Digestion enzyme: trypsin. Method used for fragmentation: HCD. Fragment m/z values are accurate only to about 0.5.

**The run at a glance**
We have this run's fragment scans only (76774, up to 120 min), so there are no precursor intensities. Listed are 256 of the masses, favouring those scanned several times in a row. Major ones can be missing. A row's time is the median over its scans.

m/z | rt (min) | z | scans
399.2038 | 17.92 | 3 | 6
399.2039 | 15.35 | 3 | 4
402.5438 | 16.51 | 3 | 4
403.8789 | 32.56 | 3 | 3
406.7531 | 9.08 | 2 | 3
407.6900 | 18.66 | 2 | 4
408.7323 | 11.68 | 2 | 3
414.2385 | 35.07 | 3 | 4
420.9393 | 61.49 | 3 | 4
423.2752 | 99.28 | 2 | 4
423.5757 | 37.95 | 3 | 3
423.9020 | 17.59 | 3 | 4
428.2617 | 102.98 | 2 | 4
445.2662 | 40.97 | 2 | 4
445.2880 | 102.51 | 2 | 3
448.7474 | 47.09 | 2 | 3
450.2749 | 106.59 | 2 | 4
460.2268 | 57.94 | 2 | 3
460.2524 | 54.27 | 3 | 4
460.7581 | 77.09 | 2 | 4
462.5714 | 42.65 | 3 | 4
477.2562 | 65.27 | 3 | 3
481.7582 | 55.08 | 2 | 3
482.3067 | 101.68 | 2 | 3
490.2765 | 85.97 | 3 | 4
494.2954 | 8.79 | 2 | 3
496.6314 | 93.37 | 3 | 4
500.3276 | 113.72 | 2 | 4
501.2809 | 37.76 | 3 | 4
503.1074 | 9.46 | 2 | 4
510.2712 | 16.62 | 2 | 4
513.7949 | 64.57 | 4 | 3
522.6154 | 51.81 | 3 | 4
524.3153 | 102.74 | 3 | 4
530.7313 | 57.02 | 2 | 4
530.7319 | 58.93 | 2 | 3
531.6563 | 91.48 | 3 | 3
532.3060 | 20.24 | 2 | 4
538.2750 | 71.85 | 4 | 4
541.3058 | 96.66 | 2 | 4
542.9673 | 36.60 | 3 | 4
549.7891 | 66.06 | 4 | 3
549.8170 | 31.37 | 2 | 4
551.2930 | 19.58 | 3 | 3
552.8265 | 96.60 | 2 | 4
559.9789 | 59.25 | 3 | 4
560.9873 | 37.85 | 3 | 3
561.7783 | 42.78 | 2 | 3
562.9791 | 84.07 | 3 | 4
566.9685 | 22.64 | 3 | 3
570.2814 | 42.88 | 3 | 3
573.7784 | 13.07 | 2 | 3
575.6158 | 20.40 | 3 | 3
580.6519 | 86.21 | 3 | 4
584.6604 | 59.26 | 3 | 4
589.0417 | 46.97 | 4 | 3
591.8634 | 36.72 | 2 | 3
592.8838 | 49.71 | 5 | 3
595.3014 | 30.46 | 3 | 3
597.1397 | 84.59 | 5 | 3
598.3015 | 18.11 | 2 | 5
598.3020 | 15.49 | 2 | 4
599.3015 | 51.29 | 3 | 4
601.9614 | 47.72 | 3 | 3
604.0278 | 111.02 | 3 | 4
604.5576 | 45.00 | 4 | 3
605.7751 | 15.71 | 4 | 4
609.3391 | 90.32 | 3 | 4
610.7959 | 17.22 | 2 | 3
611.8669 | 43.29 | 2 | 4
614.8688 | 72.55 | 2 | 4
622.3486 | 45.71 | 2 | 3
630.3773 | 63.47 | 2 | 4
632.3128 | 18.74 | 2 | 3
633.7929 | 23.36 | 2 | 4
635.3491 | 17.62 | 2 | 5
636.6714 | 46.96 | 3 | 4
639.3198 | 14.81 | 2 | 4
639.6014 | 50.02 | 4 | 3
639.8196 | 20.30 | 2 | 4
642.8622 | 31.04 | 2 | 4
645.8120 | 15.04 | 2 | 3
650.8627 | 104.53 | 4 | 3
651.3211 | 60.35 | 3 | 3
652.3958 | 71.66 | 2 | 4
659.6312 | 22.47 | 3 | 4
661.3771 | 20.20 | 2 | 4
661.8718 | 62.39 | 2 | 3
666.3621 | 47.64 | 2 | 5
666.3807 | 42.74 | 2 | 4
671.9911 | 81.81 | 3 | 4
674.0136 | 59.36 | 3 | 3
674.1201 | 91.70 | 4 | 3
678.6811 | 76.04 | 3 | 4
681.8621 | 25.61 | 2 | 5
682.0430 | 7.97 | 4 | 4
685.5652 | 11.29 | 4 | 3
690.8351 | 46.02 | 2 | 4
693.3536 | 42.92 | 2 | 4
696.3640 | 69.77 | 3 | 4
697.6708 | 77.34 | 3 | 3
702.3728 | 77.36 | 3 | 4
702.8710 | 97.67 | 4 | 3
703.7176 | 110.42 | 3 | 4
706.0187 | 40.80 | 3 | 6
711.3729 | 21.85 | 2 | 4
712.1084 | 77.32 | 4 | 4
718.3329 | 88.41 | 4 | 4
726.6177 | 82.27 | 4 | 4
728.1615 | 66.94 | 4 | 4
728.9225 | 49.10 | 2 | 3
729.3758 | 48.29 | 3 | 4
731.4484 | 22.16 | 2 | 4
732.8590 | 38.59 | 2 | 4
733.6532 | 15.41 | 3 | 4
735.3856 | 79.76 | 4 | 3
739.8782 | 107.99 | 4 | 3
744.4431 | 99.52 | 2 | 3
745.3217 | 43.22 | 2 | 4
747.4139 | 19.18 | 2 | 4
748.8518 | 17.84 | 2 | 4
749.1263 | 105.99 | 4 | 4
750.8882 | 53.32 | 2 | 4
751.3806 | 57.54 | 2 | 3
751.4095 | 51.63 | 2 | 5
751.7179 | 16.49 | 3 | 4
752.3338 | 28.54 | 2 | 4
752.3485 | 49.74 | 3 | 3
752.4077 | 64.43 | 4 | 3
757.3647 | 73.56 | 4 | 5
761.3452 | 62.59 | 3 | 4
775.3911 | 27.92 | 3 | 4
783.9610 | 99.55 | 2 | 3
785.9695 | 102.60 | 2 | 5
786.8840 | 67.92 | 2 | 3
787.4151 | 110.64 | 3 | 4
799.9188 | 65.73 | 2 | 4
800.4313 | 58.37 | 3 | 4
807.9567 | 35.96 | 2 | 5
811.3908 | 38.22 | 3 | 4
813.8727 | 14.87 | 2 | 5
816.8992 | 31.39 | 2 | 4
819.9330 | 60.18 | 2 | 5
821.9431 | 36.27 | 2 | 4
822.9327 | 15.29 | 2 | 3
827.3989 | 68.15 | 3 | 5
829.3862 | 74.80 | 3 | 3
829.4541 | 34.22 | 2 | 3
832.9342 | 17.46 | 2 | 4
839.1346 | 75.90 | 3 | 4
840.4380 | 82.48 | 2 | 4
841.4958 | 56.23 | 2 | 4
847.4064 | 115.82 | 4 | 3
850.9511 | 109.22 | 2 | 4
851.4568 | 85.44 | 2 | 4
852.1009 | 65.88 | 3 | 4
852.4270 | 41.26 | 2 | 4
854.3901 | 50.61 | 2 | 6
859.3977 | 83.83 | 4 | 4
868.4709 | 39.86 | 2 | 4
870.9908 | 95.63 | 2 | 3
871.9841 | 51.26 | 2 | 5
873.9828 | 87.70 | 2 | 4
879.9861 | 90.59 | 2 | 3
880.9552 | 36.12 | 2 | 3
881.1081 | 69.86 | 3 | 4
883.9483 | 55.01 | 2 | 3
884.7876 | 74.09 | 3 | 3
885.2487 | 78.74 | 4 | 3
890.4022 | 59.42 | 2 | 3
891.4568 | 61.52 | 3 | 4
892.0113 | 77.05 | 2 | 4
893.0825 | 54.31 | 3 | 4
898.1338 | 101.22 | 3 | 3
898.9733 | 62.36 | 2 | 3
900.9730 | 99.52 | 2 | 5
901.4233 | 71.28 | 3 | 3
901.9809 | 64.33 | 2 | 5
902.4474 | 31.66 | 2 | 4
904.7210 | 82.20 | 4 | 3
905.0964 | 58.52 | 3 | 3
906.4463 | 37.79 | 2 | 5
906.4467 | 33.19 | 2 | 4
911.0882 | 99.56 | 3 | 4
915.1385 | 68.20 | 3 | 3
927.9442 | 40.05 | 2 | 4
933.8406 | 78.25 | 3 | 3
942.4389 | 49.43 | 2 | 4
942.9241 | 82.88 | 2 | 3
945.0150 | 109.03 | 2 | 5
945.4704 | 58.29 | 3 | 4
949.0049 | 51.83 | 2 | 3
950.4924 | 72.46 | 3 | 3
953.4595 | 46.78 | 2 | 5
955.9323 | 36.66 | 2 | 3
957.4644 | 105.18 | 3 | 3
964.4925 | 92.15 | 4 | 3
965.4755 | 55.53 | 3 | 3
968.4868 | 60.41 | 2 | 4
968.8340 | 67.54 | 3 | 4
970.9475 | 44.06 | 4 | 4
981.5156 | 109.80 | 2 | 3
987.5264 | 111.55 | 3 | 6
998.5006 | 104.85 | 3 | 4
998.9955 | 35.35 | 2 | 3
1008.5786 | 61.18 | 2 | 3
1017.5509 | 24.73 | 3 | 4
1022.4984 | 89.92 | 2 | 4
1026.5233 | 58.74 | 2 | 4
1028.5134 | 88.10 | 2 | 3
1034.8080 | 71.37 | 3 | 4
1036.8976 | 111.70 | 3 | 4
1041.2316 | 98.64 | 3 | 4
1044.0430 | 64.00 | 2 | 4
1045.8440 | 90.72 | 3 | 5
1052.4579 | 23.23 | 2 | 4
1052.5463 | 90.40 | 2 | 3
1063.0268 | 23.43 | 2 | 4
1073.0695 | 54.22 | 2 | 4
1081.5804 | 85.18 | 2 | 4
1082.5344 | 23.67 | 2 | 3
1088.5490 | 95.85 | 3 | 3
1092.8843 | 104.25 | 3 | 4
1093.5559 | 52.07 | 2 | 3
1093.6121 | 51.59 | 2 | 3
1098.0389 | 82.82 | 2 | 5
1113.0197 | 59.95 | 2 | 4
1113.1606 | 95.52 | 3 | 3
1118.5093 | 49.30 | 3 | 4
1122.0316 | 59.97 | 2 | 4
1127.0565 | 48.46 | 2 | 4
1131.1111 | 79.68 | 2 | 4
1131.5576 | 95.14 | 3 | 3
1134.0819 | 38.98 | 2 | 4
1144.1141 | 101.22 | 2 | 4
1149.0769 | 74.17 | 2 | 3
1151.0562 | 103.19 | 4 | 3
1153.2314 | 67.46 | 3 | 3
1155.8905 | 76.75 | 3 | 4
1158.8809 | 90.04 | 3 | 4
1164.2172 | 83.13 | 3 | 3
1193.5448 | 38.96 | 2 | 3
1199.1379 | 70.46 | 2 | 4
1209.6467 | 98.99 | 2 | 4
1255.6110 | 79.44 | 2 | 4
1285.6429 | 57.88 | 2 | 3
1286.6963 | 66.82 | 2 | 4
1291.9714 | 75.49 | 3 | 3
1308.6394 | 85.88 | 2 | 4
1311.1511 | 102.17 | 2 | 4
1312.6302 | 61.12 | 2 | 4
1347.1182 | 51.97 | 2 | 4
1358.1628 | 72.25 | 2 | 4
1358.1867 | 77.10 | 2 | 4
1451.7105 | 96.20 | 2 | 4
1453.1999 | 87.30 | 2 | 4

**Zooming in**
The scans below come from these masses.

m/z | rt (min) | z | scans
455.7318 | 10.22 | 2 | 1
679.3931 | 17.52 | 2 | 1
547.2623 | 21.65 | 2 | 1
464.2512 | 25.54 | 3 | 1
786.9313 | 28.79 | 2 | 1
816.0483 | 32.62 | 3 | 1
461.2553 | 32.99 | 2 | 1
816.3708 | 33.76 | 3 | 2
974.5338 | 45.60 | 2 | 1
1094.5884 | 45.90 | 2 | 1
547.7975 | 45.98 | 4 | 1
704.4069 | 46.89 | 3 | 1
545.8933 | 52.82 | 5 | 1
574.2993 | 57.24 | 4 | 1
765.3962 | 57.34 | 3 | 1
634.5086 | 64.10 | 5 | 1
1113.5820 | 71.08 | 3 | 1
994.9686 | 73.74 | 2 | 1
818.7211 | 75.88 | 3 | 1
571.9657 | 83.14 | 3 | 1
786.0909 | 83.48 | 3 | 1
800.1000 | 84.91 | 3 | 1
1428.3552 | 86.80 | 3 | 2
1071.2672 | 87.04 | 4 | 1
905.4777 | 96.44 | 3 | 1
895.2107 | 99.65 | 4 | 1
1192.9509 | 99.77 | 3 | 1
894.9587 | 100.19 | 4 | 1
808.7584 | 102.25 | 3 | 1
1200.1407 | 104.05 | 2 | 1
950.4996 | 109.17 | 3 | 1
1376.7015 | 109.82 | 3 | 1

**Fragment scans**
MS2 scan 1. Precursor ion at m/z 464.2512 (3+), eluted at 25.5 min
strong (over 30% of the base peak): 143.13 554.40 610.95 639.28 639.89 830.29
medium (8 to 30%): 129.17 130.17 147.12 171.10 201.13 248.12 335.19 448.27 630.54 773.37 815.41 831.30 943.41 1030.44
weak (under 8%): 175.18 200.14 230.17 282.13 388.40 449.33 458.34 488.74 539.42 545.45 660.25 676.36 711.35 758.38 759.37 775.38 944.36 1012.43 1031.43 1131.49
Suggested sequence: LGLMREQDISTK, 99%
Peak identities: y1-H2O 129.17, a2 143.13, y1 147.12, b2 171.10, y2-H2O 230.17, y2 248.12, y5++ 282.13, y3 335.19, y4 448.27, y4 iso1 449.33, prec-H2O+++ 458.34, y8++ 488.74, y9++ 554.40, y10++ 610.95, y11-H2O++ 630.54, y11++ 639.28, b8 943.41, b8 iso1 944.36

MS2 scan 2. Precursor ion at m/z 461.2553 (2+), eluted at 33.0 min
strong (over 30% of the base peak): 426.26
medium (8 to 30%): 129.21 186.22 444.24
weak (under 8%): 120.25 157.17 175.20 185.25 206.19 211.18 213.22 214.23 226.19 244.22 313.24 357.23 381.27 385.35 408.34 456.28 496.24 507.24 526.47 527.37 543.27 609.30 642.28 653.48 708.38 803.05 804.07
Suggested sequence: NVVLDKSF, 95%
Peak identities: immonium F 120.25, a2 186.22, b2 214.23, b4 426.26, y5 609.30, y6 708.38

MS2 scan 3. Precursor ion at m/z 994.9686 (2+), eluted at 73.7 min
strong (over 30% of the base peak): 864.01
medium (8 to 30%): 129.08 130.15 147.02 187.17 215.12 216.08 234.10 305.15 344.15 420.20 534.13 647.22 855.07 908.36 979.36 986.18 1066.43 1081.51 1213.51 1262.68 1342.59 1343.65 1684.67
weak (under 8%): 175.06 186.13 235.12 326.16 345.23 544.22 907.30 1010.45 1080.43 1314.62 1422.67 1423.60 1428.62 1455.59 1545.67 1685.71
Suggested sequence: FDFRNVEASFELNDASK, 99%
Peak identities: y1-H2O 129.08, y1 147.02, y2 234.10, y3 305.15, y4 420.20, y5 534.13, y6 647.22, y15-H2O++ 855.07, y15++ 864.01, b7 908.36, b8 979.36, prec-H2O++ 986.18, y9 1010.45, b9 1066.43, y10 1081.51, b10 1213.51, a11 1314.62, b11 1342.59, b11 iso1 1343.65, b12 1455.59, b14 1684.67, b14 iso1 1685.71

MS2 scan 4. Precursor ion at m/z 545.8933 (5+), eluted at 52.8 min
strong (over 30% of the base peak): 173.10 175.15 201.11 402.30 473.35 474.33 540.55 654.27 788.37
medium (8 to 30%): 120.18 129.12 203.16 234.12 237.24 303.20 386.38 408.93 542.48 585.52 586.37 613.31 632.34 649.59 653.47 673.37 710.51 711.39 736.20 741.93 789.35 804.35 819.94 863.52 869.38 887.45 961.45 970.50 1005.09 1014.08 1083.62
Suggested sequence: ISN(+0.98)GEGVERVFQTHSPVVDSIAVKR, 55%; ISNGEGVERVFQTHSPVVDSIAVKR with an M+1 precursor, 30%; ISNGEGVERVFQ(+0.98)THSPVVDSIAVKR, 5%
Peak identities (first sequence): immonium F 120.18, a2 173.10, y1 175.15, b2 201.11, y4++ 237.24, y2 303.20, y3 402.30, y4 473.35, y5 586.37, y12++ 654.27, y6 673.37, y7 788.37, y7 iso1 789.35, y22+++ 804.35, y8 887.45, y17++ 970.50, y10 1083.62

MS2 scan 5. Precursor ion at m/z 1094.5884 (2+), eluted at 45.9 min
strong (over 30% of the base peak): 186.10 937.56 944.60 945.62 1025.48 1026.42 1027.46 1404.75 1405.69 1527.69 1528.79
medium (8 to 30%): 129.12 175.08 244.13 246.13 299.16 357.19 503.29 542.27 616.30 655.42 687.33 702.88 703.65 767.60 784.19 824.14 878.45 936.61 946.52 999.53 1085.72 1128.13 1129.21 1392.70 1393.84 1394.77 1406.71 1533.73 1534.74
Suggested sequence: GQIQDIEPEQIHLAIKEAR, 99%
Peak identities: y1 175.08, b2 186.10, y2 246.13, b3 299.16, y3-H2O 357.19, y4 503.29, b5 542.27, y5 616.30, b6 655.42, y6 687.33, y12++ 702.88, y13++ 767.60, y14++ 824.14, y16-H2O++ 936.61, y8 937.56, y16++ 945.62, prec-H2O++ 1085.72, y12 1404.75, y12 iso1 1405.69, y13 1533.73, y13 iso1 1534.74

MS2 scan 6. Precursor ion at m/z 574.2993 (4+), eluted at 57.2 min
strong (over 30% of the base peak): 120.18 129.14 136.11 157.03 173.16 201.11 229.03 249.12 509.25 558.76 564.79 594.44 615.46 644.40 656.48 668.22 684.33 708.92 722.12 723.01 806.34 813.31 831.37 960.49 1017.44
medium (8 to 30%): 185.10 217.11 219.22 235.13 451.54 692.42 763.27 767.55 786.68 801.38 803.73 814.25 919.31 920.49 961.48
Suggested sequence: ERIEGVEFFAVN(+0.98)TDAQALRK, 95%
Peak identities: immonium F 120.18, y1-H2O 129.14, y9++ 509.25, y10++ 558.76, y11++ 594.44, y5 615.46, y12++ 668.22, b6 684.33, y7 801.38, y14++ 806.34, b7 813.31, b7 iso1 814.25, b8 960.49, b8 iso1 961.48, y9 1017.44

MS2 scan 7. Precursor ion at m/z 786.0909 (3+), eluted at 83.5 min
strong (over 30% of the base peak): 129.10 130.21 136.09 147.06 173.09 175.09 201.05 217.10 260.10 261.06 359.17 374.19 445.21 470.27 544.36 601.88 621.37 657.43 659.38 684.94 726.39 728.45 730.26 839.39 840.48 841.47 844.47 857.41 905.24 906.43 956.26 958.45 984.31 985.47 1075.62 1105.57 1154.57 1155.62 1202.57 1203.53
Suggested sequence: ISLGVKQLAEDPFNNWVALNK, 99%
Peak identities: y1 147.06, a2 173.09, b2 201.05, y2 261.06, y3 374.19, y4 445.21, b5 470.27, y5 544.36, y10++ 601.88, y11++ 659.38, b7 726.39, y6 730.26, b8 839.39, y7 844.47, b17++ 956.26, y8 958.45, y9 or b20++ 1105.57, b11 1154.57, b11 iso1 1155.62, y10 1202.57, y10 iso1 1203.53

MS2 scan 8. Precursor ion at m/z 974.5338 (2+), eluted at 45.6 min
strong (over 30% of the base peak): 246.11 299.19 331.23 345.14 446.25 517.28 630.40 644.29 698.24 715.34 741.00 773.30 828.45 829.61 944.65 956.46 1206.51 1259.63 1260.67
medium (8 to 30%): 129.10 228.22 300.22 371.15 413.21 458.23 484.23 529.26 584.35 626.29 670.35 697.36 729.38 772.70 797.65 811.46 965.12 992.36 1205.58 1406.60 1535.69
Suggested sequence: VSIN(+0.98)QTPGNKPVFGFTIK, 20%; KGNLPTPGSQAVVGGSQPPR with an M+1 precursor, 10%; VSINQ(+0.98)TPGNKPVFGFTIK, 5%; VSINQTPGN(+0.98)KPVFGFTIK, 5%
Peak identities (first sequence): y1-H2O 129.10, b6-H2O 626.29, b6 644.29, y7 811.46

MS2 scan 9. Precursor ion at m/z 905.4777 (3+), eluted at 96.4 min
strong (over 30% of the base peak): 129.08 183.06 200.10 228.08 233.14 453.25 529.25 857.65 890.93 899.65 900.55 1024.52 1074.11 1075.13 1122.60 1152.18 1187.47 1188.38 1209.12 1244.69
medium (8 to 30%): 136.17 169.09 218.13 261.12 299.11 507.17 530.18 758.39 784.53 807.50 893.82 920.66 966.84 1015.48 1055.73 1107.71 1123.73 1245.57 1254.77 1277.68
Suggested sequence: QVANGVVDAFVHTVEQYVTKPVDAK, 90%
Peak identities: y1-H2O 129.08, immonium Y 136.17, a2 or y2-H2O 200.10, y2 218.13, b2 228.08, b3 299.11, y5 529.25, y5 iso1 530.18, y7 758.39, y15++ 857.65, prec-H2O+++ 899.65, b17-H2O++ 920.66, y17++ 966.84, y18-NH3++ or y18-H2O++ 1015.48, y18++ 1024.52, y22++ 1209.12, y11 1277.68

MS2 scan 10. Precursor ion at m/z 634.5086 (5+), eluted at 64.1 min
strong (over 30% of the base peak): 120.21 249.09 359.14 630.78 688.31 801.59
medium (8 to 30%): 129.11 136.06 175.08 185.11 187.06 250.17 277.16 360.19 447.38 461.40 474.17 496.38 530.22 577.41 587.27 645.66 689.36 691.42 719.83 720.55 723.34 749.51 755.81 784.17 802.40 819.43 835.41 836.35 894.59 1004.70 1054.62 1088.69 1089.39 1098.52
Suggested sequence: FEEHLQHEAEERLQTMVSHFTIDPSR with an M+2 precursor, 99%
Peak identities: immonium F 120.21, y1 175.08, a2 249.09, b2 277.16, y3 359.14, y3 iso1 360.19, b7++ 461.40, y4 474.17, y9++ 530.22, y5 587.27, prec-H2O^5 630.78, y6 688.31, y6 iso1 689.36, y19+++ 749.51, y7 835.41, y7 iso1 836.35, y15++ 894.59, b17++ 1054.62

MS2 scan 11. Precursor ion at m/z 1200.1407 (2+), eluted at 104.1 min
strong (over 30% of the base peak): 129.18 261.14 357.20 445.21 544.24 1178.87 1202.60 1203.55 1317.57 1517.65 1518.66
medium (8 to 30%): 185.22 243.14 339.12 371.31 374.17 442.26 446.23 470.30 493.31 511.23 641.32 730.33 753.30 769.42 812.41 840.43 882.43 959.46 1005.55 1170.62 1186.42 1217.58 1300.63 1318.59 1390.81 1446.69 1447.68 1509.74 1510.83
Suggested sequence: no reliable match

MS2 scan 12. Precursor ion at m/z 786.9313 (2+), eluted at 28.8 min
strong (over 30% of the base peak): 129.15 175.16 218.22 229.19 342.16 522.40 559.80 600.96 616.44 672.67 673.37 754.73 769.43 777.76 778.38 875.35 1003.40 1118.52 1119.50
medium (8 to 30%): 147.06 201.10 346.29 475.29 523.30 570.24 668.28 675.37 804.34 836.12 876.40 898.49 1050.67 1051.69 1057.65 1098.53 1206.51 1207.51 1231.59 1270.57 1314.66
Suggested sequence: IDLLDKAEAEEKAK, 99%
Peak identities: y1-H2O 129.15, y1 147.06, a2 or y2-NH3 201.10, y2 218.22, b2 229.19, b3 342.16, y3 346.29, y4 475.29, y10++ 559.80, b5 570.24, y11++ 616.44, y12++ 672.67, y6 675.37, b7 769.43, prec-H2O++ 778.38, y7 804.34, y8 875.35, y8 iso1 876.40, b8 898.49, y9 1003.40, b10 1098.53, y10 1118.52, y10 iso1 1119.50, y11 1231.59

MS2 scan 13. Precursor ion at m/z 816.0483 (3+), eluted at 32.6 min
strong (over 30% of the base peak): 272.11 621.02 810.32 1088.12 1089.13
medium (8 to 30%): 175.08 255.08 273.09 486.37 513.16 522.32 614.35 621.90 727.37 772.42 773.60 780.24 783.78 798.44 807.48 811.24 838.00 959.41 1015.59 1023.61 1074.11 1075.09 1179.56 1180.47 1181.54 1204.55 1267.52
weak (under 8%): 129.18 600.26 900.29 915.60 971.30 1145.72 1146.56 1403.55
Suggested sequence: RENELEEAVMSDRDTGAAAEPR, 99%
Peak identities: a1 129.18, y1 175.08, y2-NH3 255.08, y2 272.11, b8++ 486.37, y10++ 522.32, y6 614.35, y8 772.42, b13++ 780.24, prec-H2O+++ 810.32, b14++ 838.00, b7 900.29, y18++ 959.41, b8 971.30, b19++ 1023.61, b20++ 1088.12, y21++ 1145.72, b12 1403.55

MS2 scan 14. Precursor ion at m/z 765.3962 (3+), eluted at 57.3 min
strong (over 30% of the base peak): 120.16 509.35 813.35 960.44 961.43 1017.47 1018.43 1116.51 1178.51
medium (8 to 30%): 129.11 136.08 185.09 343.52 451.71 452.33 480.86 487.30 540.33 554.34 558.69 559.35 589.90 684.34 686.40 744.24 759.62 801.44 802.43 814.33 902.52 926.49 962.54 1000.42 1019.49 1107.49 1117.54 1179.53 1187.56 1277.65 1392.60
Same neutral mass as scan 6, at another charge and at about the same time. The peaks in common include scan 6's b6, b7, b8, y7, y9, y9++ and y10++.
Suggested sequence: ERIEGVEFFAVN(+0.98)TDAQALRK, 98%
Peak identities: immonium F 120.16, y1-H2O 129.11, y8++ 451.71, b8++ 480.86, y4 487.30, y9++ 509.35, b9++ 554.34, y10++ 558.69, b10++ or y16+++ 589.90, b6 684.34, y6 686.40, prec-H2O+++ 759.62, y7 801.44, y7 iso1 802.43, b7 813.35, b7 iso1 814.33, y8 902.52, b8 960.44, b8 iso1 961.43, y9-NH3 1000.42, y9 1017.47, y9 iso1 1018.43, b9 1107.49, y10 1116.51, y10 iso1 1117.54, b10 1178.51, b10 iso1 1179.53, y11 1187.56, b11 1277.65, b12 1392.60

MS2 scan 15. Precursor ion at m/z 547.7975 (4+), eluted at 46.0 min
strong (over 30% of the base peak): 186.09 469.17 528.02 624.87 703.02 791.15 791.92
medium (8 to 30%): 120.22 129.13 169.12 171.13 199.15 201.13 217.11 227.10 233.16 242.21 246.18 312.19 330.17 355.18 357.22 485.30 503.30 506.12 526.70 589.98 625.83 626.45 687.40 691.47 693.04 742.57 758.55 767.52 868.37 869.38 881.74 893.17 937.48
Same neutral mass as scan 5, at another charge and at about the same time. Recurring here: that scan's b2, y2, y4, y6, y8, y12++ and y13++.
Suggested sequence: GQIQDIEPEQIHLAIKEAR, 99%
Peak identities: b2-NH3 169.12, b2 186.09, y2 246.18, y3-H2O 357.22, y12+++ 469.17, y4-H2O 485.30, y4 503.30, b9++ or y13-H2O+++ 506.12, y10++ 589.98, b11++ 626.45, y6 687.40, y12++ 703.02, b13-H2O++ 742.57, y13-H2O++ 758.55, y13++ 767.52, y15++ 881.74, y8 937.48

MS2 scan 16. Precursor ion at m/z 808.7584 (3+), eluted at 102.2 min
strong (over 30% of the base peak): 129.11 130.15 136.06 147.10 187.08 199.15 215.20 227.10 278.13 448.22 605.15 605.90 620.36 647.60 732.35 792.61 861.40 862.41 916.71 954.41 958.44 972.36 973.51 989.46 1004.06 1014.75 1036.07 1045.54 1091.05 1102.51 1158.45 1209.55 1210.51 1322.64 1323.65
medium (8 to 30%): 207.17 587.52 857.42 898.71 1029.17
Suggested sequence: YTN(+0.98)RGLQFLDLIQEGNIGLMK, 60%; YTNRGLQ(+0.98)FLDLIQEGNIGLMK, 15%
Peak identities (first sequence): y1-H2O 129.11, immonium Y 136.06, y1 147.10, y2 278.13, y4 448.22, b10++ 605.15, y7 732.35, y8 861.40, y8 iso1 862.41, y16++ 916.71, y9 989.46, y10 1102.51, b10 1209.55, b10 iso1 1210.51, b11 1322.64, b11 iso1 1323.65

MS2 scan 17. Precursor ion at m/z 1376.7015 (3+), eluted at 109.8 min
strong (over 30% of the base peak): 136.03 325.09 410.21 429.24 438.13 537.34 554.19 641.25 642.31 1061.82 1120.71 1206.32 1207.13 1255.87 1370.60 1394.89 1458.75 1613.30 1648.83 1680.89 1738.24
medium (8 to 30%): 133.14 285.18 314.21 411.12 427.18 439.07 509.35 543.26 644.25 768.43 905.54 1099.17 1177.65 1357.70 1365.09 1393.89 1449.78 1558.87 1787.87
Suggested sequence: QGVGLVVDPM(+15.99)SLQYLVGGSVDYTEGLEGSRFIVTNPNAK with an M+2 precursor, 85%
Peak identities: immonium Y 136.03, b3 285.18, y3-H2O or a4 314.21, a5 427.18, y4 429.24, b6-NH3 537.34, y5 543.26, b6 554.19, y6 644.25, b8 768.43, y22++ 1177.65, y23++ 1206.32, y24++ 1255.87, y26++ 1393.89

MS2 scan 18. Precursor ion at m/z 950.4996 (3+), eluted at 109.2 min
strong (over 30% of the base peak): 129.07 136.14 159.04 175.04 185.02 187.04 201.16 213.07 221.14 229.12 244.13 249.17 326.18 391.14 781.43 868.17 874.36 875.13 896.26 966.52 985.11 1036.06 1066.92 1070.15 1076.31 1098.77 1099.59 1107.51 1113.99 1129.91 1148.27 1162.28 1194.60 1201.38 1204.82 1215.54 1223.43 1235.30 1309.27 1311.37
Suggested sequence: no peptide assigned

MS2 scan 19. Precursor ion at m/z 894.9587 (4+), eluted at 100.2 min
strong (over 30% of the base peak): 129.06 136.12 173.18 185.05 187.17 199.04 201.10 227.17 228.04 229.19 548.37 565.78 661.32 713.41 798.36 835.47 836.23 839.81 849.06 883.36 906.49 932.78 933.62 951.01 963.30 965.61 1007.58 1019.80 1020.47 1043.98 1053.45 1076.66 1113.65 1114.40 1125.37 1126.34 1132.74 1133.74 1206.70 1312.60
Suggested sequence: SLIAGHMTEIMQLLNLDLADDSLMETPHRIAK, 90%
Peak identities: y1-H2O 129.06, a2 173.18, b2 201.10, b13++ 713.41, y15++ 849.06, b16++ 883.36, y16++ 906.49, y17++ 963.30, y18++ 1020.47, b10 1053.45, y19++ 1076.66, y30+++ 1126.34, b12 1312.60

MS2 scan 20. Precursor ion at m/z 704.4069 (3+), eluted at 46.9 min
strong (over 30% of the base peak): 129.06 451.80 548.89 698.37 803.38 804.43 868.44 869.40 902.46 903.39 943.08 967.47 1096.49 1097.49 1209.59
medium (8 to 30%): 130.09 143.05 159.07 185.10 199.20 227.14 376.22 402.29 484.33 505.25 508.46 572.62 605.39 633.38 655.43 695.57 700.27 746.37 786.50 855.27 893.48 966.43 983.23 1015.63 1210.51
Suggested sequence: no peptide assigned

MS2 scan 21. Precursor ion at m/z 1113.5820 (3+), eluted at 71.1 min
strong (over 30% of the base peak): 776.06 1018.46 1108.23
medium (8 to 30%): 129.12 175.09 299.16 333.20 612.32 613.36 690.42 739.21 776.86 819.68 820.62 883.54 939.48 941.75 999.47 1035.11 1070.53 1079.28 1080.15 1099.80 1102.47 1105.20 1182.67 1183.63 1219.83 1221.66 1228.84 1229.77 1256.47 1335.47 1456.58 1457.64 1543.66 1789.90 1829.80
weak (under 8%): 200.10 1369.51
Suggested sequence: ASEPAGGPRREDIVDTMVFKPSDVLLVHFR, 60%
Peak identities: y1 175.09, b12++ 612.32, b15++ 776.06, b23+++ 819.68, y7 883.54, b18++ 941.75, b20-NH3++ or b20-H2O++ 1070.53, b20++ 1079.28, y10 1182.67, y10 iso1 1183.63, b23-H2O++ 1219.83, b23++ 1228.84, y12 1457.64

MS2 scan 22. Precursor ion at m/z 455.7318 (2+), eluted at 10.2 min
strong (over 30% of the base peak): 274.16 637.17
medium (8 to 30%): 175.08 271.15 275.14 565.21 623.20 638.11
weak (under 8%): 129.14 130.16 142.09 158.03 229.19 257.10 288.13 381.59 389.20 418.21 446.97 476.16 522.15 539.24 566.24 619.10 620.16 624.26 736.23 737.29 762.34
Suggested sequence: MRFSDVR, 99%
Peak identities: y1-NH3 158.03, y1 175.08, y2-NH3 257.10, b2-NH3 271.15, y2 274.16, b2 288.13, y3 389.20, b4 522.15, b5-H2O 619.10, b5-NH3 620.16, y5 623.20, y5 iso1 624.26, b5 637.17, b5 iso1 638.11, b6 736.23, b6 iso1 737.29, y6-NH3 762.34

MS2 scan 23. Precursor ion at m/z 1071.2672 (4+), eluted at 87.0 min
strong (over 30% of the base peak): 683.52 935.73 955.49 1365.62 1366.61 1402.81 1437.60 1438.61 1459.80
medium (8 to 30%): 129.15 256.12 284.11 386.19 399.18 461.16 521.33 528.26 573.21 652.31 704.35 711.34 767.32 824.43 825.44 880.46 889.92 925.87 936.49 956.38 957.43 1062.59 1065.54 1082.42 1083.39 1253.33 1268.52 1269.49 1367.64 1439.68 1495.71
Suggested sequence: KGVTPDIIMPTGNEETETGEKFEDNALPWDSIDAATYVK, 90%
Peak identities: y1-H2O 129.15, y4++ 256.12, b4 386.19, y6 652.31, y12++ 683.52, b7 711.34, y7 767.32, b8 824.43, b8 iso1 825.44, y8 880.46, y16++ 889.92, b26+++ 935.73, b9 955.49, b9 iso1 956.38, y10-NH3 1065.54, y10 1082.42, y10 iso1 1083.39, y11 1268.52, y11 iso1 1269.49, y12 1365.62, y12 iso1 1366.61, b26++ 1402.81

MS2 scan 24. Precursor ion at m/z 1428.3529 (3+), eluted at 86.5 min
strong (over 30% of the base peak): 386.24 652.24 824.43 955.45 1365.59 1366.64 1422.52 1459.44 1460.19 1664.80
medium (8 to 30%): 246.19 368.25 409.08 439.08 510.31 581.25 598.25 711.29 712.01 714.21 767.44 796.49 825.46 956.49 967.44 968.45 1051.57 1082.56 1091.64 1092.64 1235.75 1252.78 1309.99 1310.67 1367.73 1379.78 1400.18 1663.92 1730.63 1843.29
Against scan 23, this peptide measures about 1.00 Da heavier. Shared peaks include that scan's b4, b7, b8, b9, y6, y7, y10 and y12.
Suggested sequence: KGVTPDIIMPTGN(+0.98)EETETGEKFEDNALPWDSIDAATYVK, 50%; KGVTPDIIMPTGNEETETGEKFEDNALPWDSIDAATYVK with an M+1 precursor, 30%
Peak identities (first sequence): y2 246.19, b4-H2O 368.25, b4 386.24, y3 409.08, y4 510.31, y5 581.25, b6 598.25, y6 652.24, b7 711.29, y7 767.44, a8 796.49, b8 824.43, b8 iso1 825.46, b9 955.45, b9 iso1 956.49, y9 967.44, y9 iso1 968.45, y10 1082.56, y22++ 1235.75, b24++ 1310.67, y12 1365.59, y12 iso1 1366.64, b38+++ or y38-H2O+++ 1379.78, prec-H2O+++ 1422.52, b27++ 1459.44, y15 1663.92, y30++ 1664.80, y31++ 1730.63

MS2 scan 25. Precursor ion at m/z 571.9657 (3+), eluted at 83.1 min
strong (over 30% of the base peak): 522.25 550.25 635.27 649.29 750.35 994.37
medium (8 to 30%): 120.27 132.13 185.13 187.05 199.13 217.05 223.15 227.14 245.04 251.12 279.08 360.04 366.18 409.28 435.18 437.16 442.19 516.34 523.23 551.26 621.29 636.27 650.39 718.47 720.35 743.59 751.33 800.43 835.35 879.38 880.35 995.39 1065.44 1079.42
Suggested sequence: HLDALVADEDLSRFI, 99%
Peak identities: y1 132.13, a2 223.15, b2 251.12, y2 279.08, b3 366.18, b8-H2O++ 409.28, y3 435.18, b4 437.16, y4 522.25, y4 iso1 523.23, b5 550.25, b5 iso1 551.26, a6 621.29, y5 635.27, y5 iso1 636.27, b6 649.29, b6 iso1 650.39, b13++ 718.47, b7 720.35, y6 750.35, y6 iso1 751.33, b8 835.35, y7 879.38, y7 iso1 880.35, y8 994.37, y8 iso1 995.39, y9 1065.44, b10 1079.42

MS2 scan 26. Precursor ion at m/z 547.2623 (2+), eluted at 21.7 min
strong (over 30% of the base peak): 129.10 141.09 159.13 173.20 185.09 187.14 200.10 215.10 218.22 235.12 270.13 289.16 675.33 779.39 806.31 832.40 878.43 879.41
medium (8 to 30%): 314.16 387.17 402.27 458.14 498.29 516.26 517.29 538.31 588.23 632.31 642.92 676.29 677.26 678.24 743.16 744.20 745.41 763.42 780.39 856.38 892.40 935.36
Suggested sequence: GTEMSADIAKA, 99%
Peak identities: b2-H2O 141.09, b2 159.13, y2-H2O 200.10, y2 218.22, b3-H2O 270.13, y3 289.16, y4 402.27, y5 517.29, prec-H2O++ 538.31, y6 588.23, y7 675.33, y7 iso1 676.29, y8 806.31, y9 935.36

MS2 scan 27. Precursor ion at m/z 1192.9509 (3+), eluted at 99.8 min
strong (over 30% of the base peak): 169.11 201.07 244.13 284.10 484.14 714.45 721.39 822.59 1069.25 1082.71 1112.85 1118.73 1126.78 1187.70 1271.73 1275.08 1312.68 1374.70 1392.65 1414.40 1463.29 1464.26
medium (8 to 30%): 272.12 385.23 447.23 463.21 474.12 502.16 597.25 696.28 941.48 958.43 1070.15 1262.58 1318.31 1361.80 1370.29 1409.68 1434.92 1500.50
Suggested sequence: SLIAGHMTEIMQLLNLDLADDSLMETPHRIAK, 90%
Peak identities: b2 201.07, y4++ 244.13, b4 385.23, y6 721.39, y7 822.59, b17++ 941.48, y9 1082.71, y22++ 1262.58, b12 1312.68

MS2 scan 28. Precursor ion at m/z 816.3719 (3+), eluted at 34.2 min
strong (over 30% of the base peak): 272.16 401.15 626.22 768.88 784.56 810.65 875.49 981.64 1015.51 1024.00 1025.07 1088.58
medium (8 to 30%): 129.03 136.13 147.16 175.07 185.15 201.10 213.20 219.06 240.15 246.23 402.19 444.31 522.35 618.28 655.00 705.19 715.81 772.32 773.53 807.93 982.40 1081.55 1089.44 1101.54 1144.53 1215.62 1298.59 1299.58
Compared with scan 13, the neutral mass is about 0.97 Da heavier. Shared peaks include that scan's b20++, y1, y2 and y10++.
Suggested sequence: REN(+0.98)ELEEAVMSDRDTGAAAEPR, 70%
Peak identities: a1 129.03, y1 175.07, b3++ or y3++ 201.10, y2 272.16, y3 or b3 401.15, y9++ 444.31, y10++ 522.35, b5-NH3 626.22, y8 or b6 772.32, prec-H2O+++ 810.65, y19++ or b19++ 1024.00, y20++ 1081.55, b20++ 1088.58

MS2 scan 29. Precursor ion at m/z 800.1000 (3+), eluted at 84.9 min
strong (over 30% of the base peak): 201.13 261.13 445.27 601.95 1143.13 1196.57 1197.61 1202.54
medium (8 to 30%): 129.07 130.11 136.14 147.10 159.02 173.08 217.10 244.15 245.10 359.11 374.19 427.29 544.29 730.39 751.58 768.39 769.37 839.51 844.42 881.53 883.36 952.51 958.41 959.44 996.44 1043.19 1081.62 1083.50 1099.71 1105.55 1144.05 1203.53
Suggested sequence: unassigned

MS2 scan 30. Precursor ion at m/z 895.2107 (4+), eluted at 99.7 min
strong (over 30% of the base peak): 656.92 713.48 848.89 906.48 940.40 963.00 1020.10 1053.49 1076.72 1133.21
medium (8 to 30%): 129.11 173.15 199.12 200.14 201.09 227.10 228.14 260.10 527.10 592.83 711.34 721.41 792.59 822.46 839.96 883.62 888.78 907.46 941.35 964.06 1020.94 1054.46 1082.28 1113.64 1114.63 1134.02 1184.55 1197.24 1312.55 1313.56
Suggested sequence: SLIAGHMTEIMQLLNLDLADDSLMETPHRIAK with an M+1 precursor, 90%
Peak identities: y1-H2O 129.11, a2 173.15, b2 201.09, b10++ 527.10, b11++ 592.83, b12++ 656.92, b13++ 713.48, y6 721.41, y14++ or y21-H2O+++ 792.59, y7 822.46, y15++ 848.89, b16++ 883.62, y16++ 906.48, b9 940.40, b9 iso1 941.35, y17++ 963.00, y18++ 1020.10, b10 1053.49, b10 iso1 1054.46, y19++ 1076.72, y20++ 1133.21, b11 1184.55, y21++ 1197.24, b12 1312.55

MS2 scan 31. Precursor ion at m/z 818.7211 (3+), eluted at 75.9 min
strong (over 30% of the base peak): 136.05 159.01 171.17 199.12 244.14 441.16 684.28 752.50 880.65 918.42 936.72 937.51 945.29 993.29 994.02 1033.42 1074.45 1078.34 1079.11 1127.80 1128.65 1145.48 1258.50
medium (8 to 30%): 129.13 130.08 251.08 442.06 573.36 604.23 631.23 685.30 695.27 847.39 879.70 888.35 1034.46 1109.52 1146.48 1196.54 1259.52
Suggested sequence: WTDSREIGEALYDAYPDLDPK, 99%
Peak identities: y1-H2O 129.13, immonium Y 136.05, immonium W 159.01, y2 244.14, b10++ 573.36, y6 684.28, y6 iso1 685.30, y7 847.39, b7 888.35, y8 918.42, b8 945.29, y9 1033.42, y9 iso1 1034.46, b9 1074.45, b10 1145.48, b10 iso1 1146.48, y10 1196.54, b11 1258.50, b11 iso1 1259.52

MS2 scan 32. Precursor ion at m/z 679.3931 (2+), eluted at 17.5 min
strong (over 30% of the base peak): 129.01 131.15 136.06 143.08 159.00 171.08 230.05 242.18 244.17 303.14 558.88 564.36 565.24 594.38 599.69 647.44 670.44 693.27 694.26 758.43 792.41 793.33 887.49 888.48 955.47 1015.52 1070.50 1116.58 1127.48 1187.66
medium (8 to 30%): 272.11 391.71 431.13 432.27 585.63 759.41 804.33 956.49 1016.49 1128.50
Suggested sequence: AVATQELTLQRK, 99%
Peak identities: y1-H2O 129.01, a2 143.08, b2 171.08, b3 242.18, y2 303.14, y3 431.13, y9++ 558.88, y10++ 594.38, prec-H2O++ 670.44, y6 758.43, y6 iso1 759.41, y7 887.49, y7 iso1 888.48, y8 1015.52, y8 iso1 1016.49, y9 1116.58, y10 1187.66

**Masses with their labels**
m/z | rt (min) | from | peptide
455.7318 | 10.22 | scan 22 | MRFSDVR
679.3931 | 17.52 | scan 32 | AVATQELTLQRK
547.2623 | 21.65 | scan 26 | GTEMSADIAKA
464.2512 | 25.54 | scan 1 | LGLMREQDISTK
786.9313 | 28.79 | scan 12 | IDLLDKAEAEEKAK
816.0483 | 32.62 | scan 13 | RENELEEAVMSDRDTGAAAEPR
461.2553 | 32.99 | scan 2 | NVVLDKSF
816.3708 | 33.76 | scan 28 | REN(+0.98)ELEEAVMSDRDTGAAAEPR (uncertain)
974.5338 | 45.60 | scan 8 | VSIN(+0.98)QTPGNKPVFGFTIK (only a guess)
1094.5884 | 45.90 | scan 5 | GQIQDIEPEQIHLAIKEAR
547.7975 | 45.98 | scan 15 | GQIQDIEPEQIHLAIKEAR
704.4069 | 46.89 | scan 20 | not assigned
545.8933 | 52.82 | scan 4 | ISN(+0.98)GEGVERVFQTHSPVVDSIAVKR (uncertain)
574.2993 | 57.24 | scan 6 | ERIEGVEFFAVN(+0.98)TDAQALRK
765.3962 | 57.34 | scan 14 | ERIEGVEFFAVN(+0.98)TDAQALRK
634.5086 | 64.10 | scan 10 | FEEHLQHEAEERLQTMVSHFTIDPSR with an M+2 precursor
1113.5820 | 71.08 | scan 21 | ASEPAGGPRREDIVDTMVFKPSDVLLVHFR (uncertain)
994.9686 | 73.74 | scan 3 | FDFRNVEASFELNDASK
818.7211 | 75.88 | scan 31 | WTDSREIGEALYDAYPDLDPK
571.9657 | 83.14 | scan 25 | HLDALVADEDLSRFI
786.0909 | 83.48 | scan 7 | ISLGVKQLAEDPFNNWVALNK
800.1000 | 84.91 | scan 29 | not assigned
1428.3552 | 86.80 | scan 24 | KGVTPDIIMPTGN(+0.98)EETETGEKFEDNALPWDSIDAATYVK (uncertain)
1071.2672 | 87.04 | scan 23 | KGVTPDIIMPTGNEETETGEKFEDNALPWDSIDAATYVK
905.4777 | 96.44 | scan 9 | QVANGVVDAFVHTVEQYVTKPVDAK
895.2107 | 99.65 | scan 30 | SLIAGHMTEIMQLLNLDLADDSLMETPHRIAK with an M+1 precursor
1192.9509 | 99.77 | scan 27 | SLIAGHMTEIMQLLNLDLADDSLMETPHRIAK
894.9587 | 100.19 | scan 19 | SLIAGHMTEIMQLLNLDLADDSLMETPHRIAK
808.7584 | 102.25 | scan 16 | YTN(+0.98)RGLQFLDLIQEGNIGLMK (uncertain)
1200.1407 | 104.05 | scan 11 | not assigned
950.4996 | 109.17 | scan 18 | not assigned
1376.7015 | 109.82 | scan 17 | QGVGLVVDPM(+15.99)SLQYLVGGSVDYTEGLEGSRFIVTNPNAK with an M+2 precursor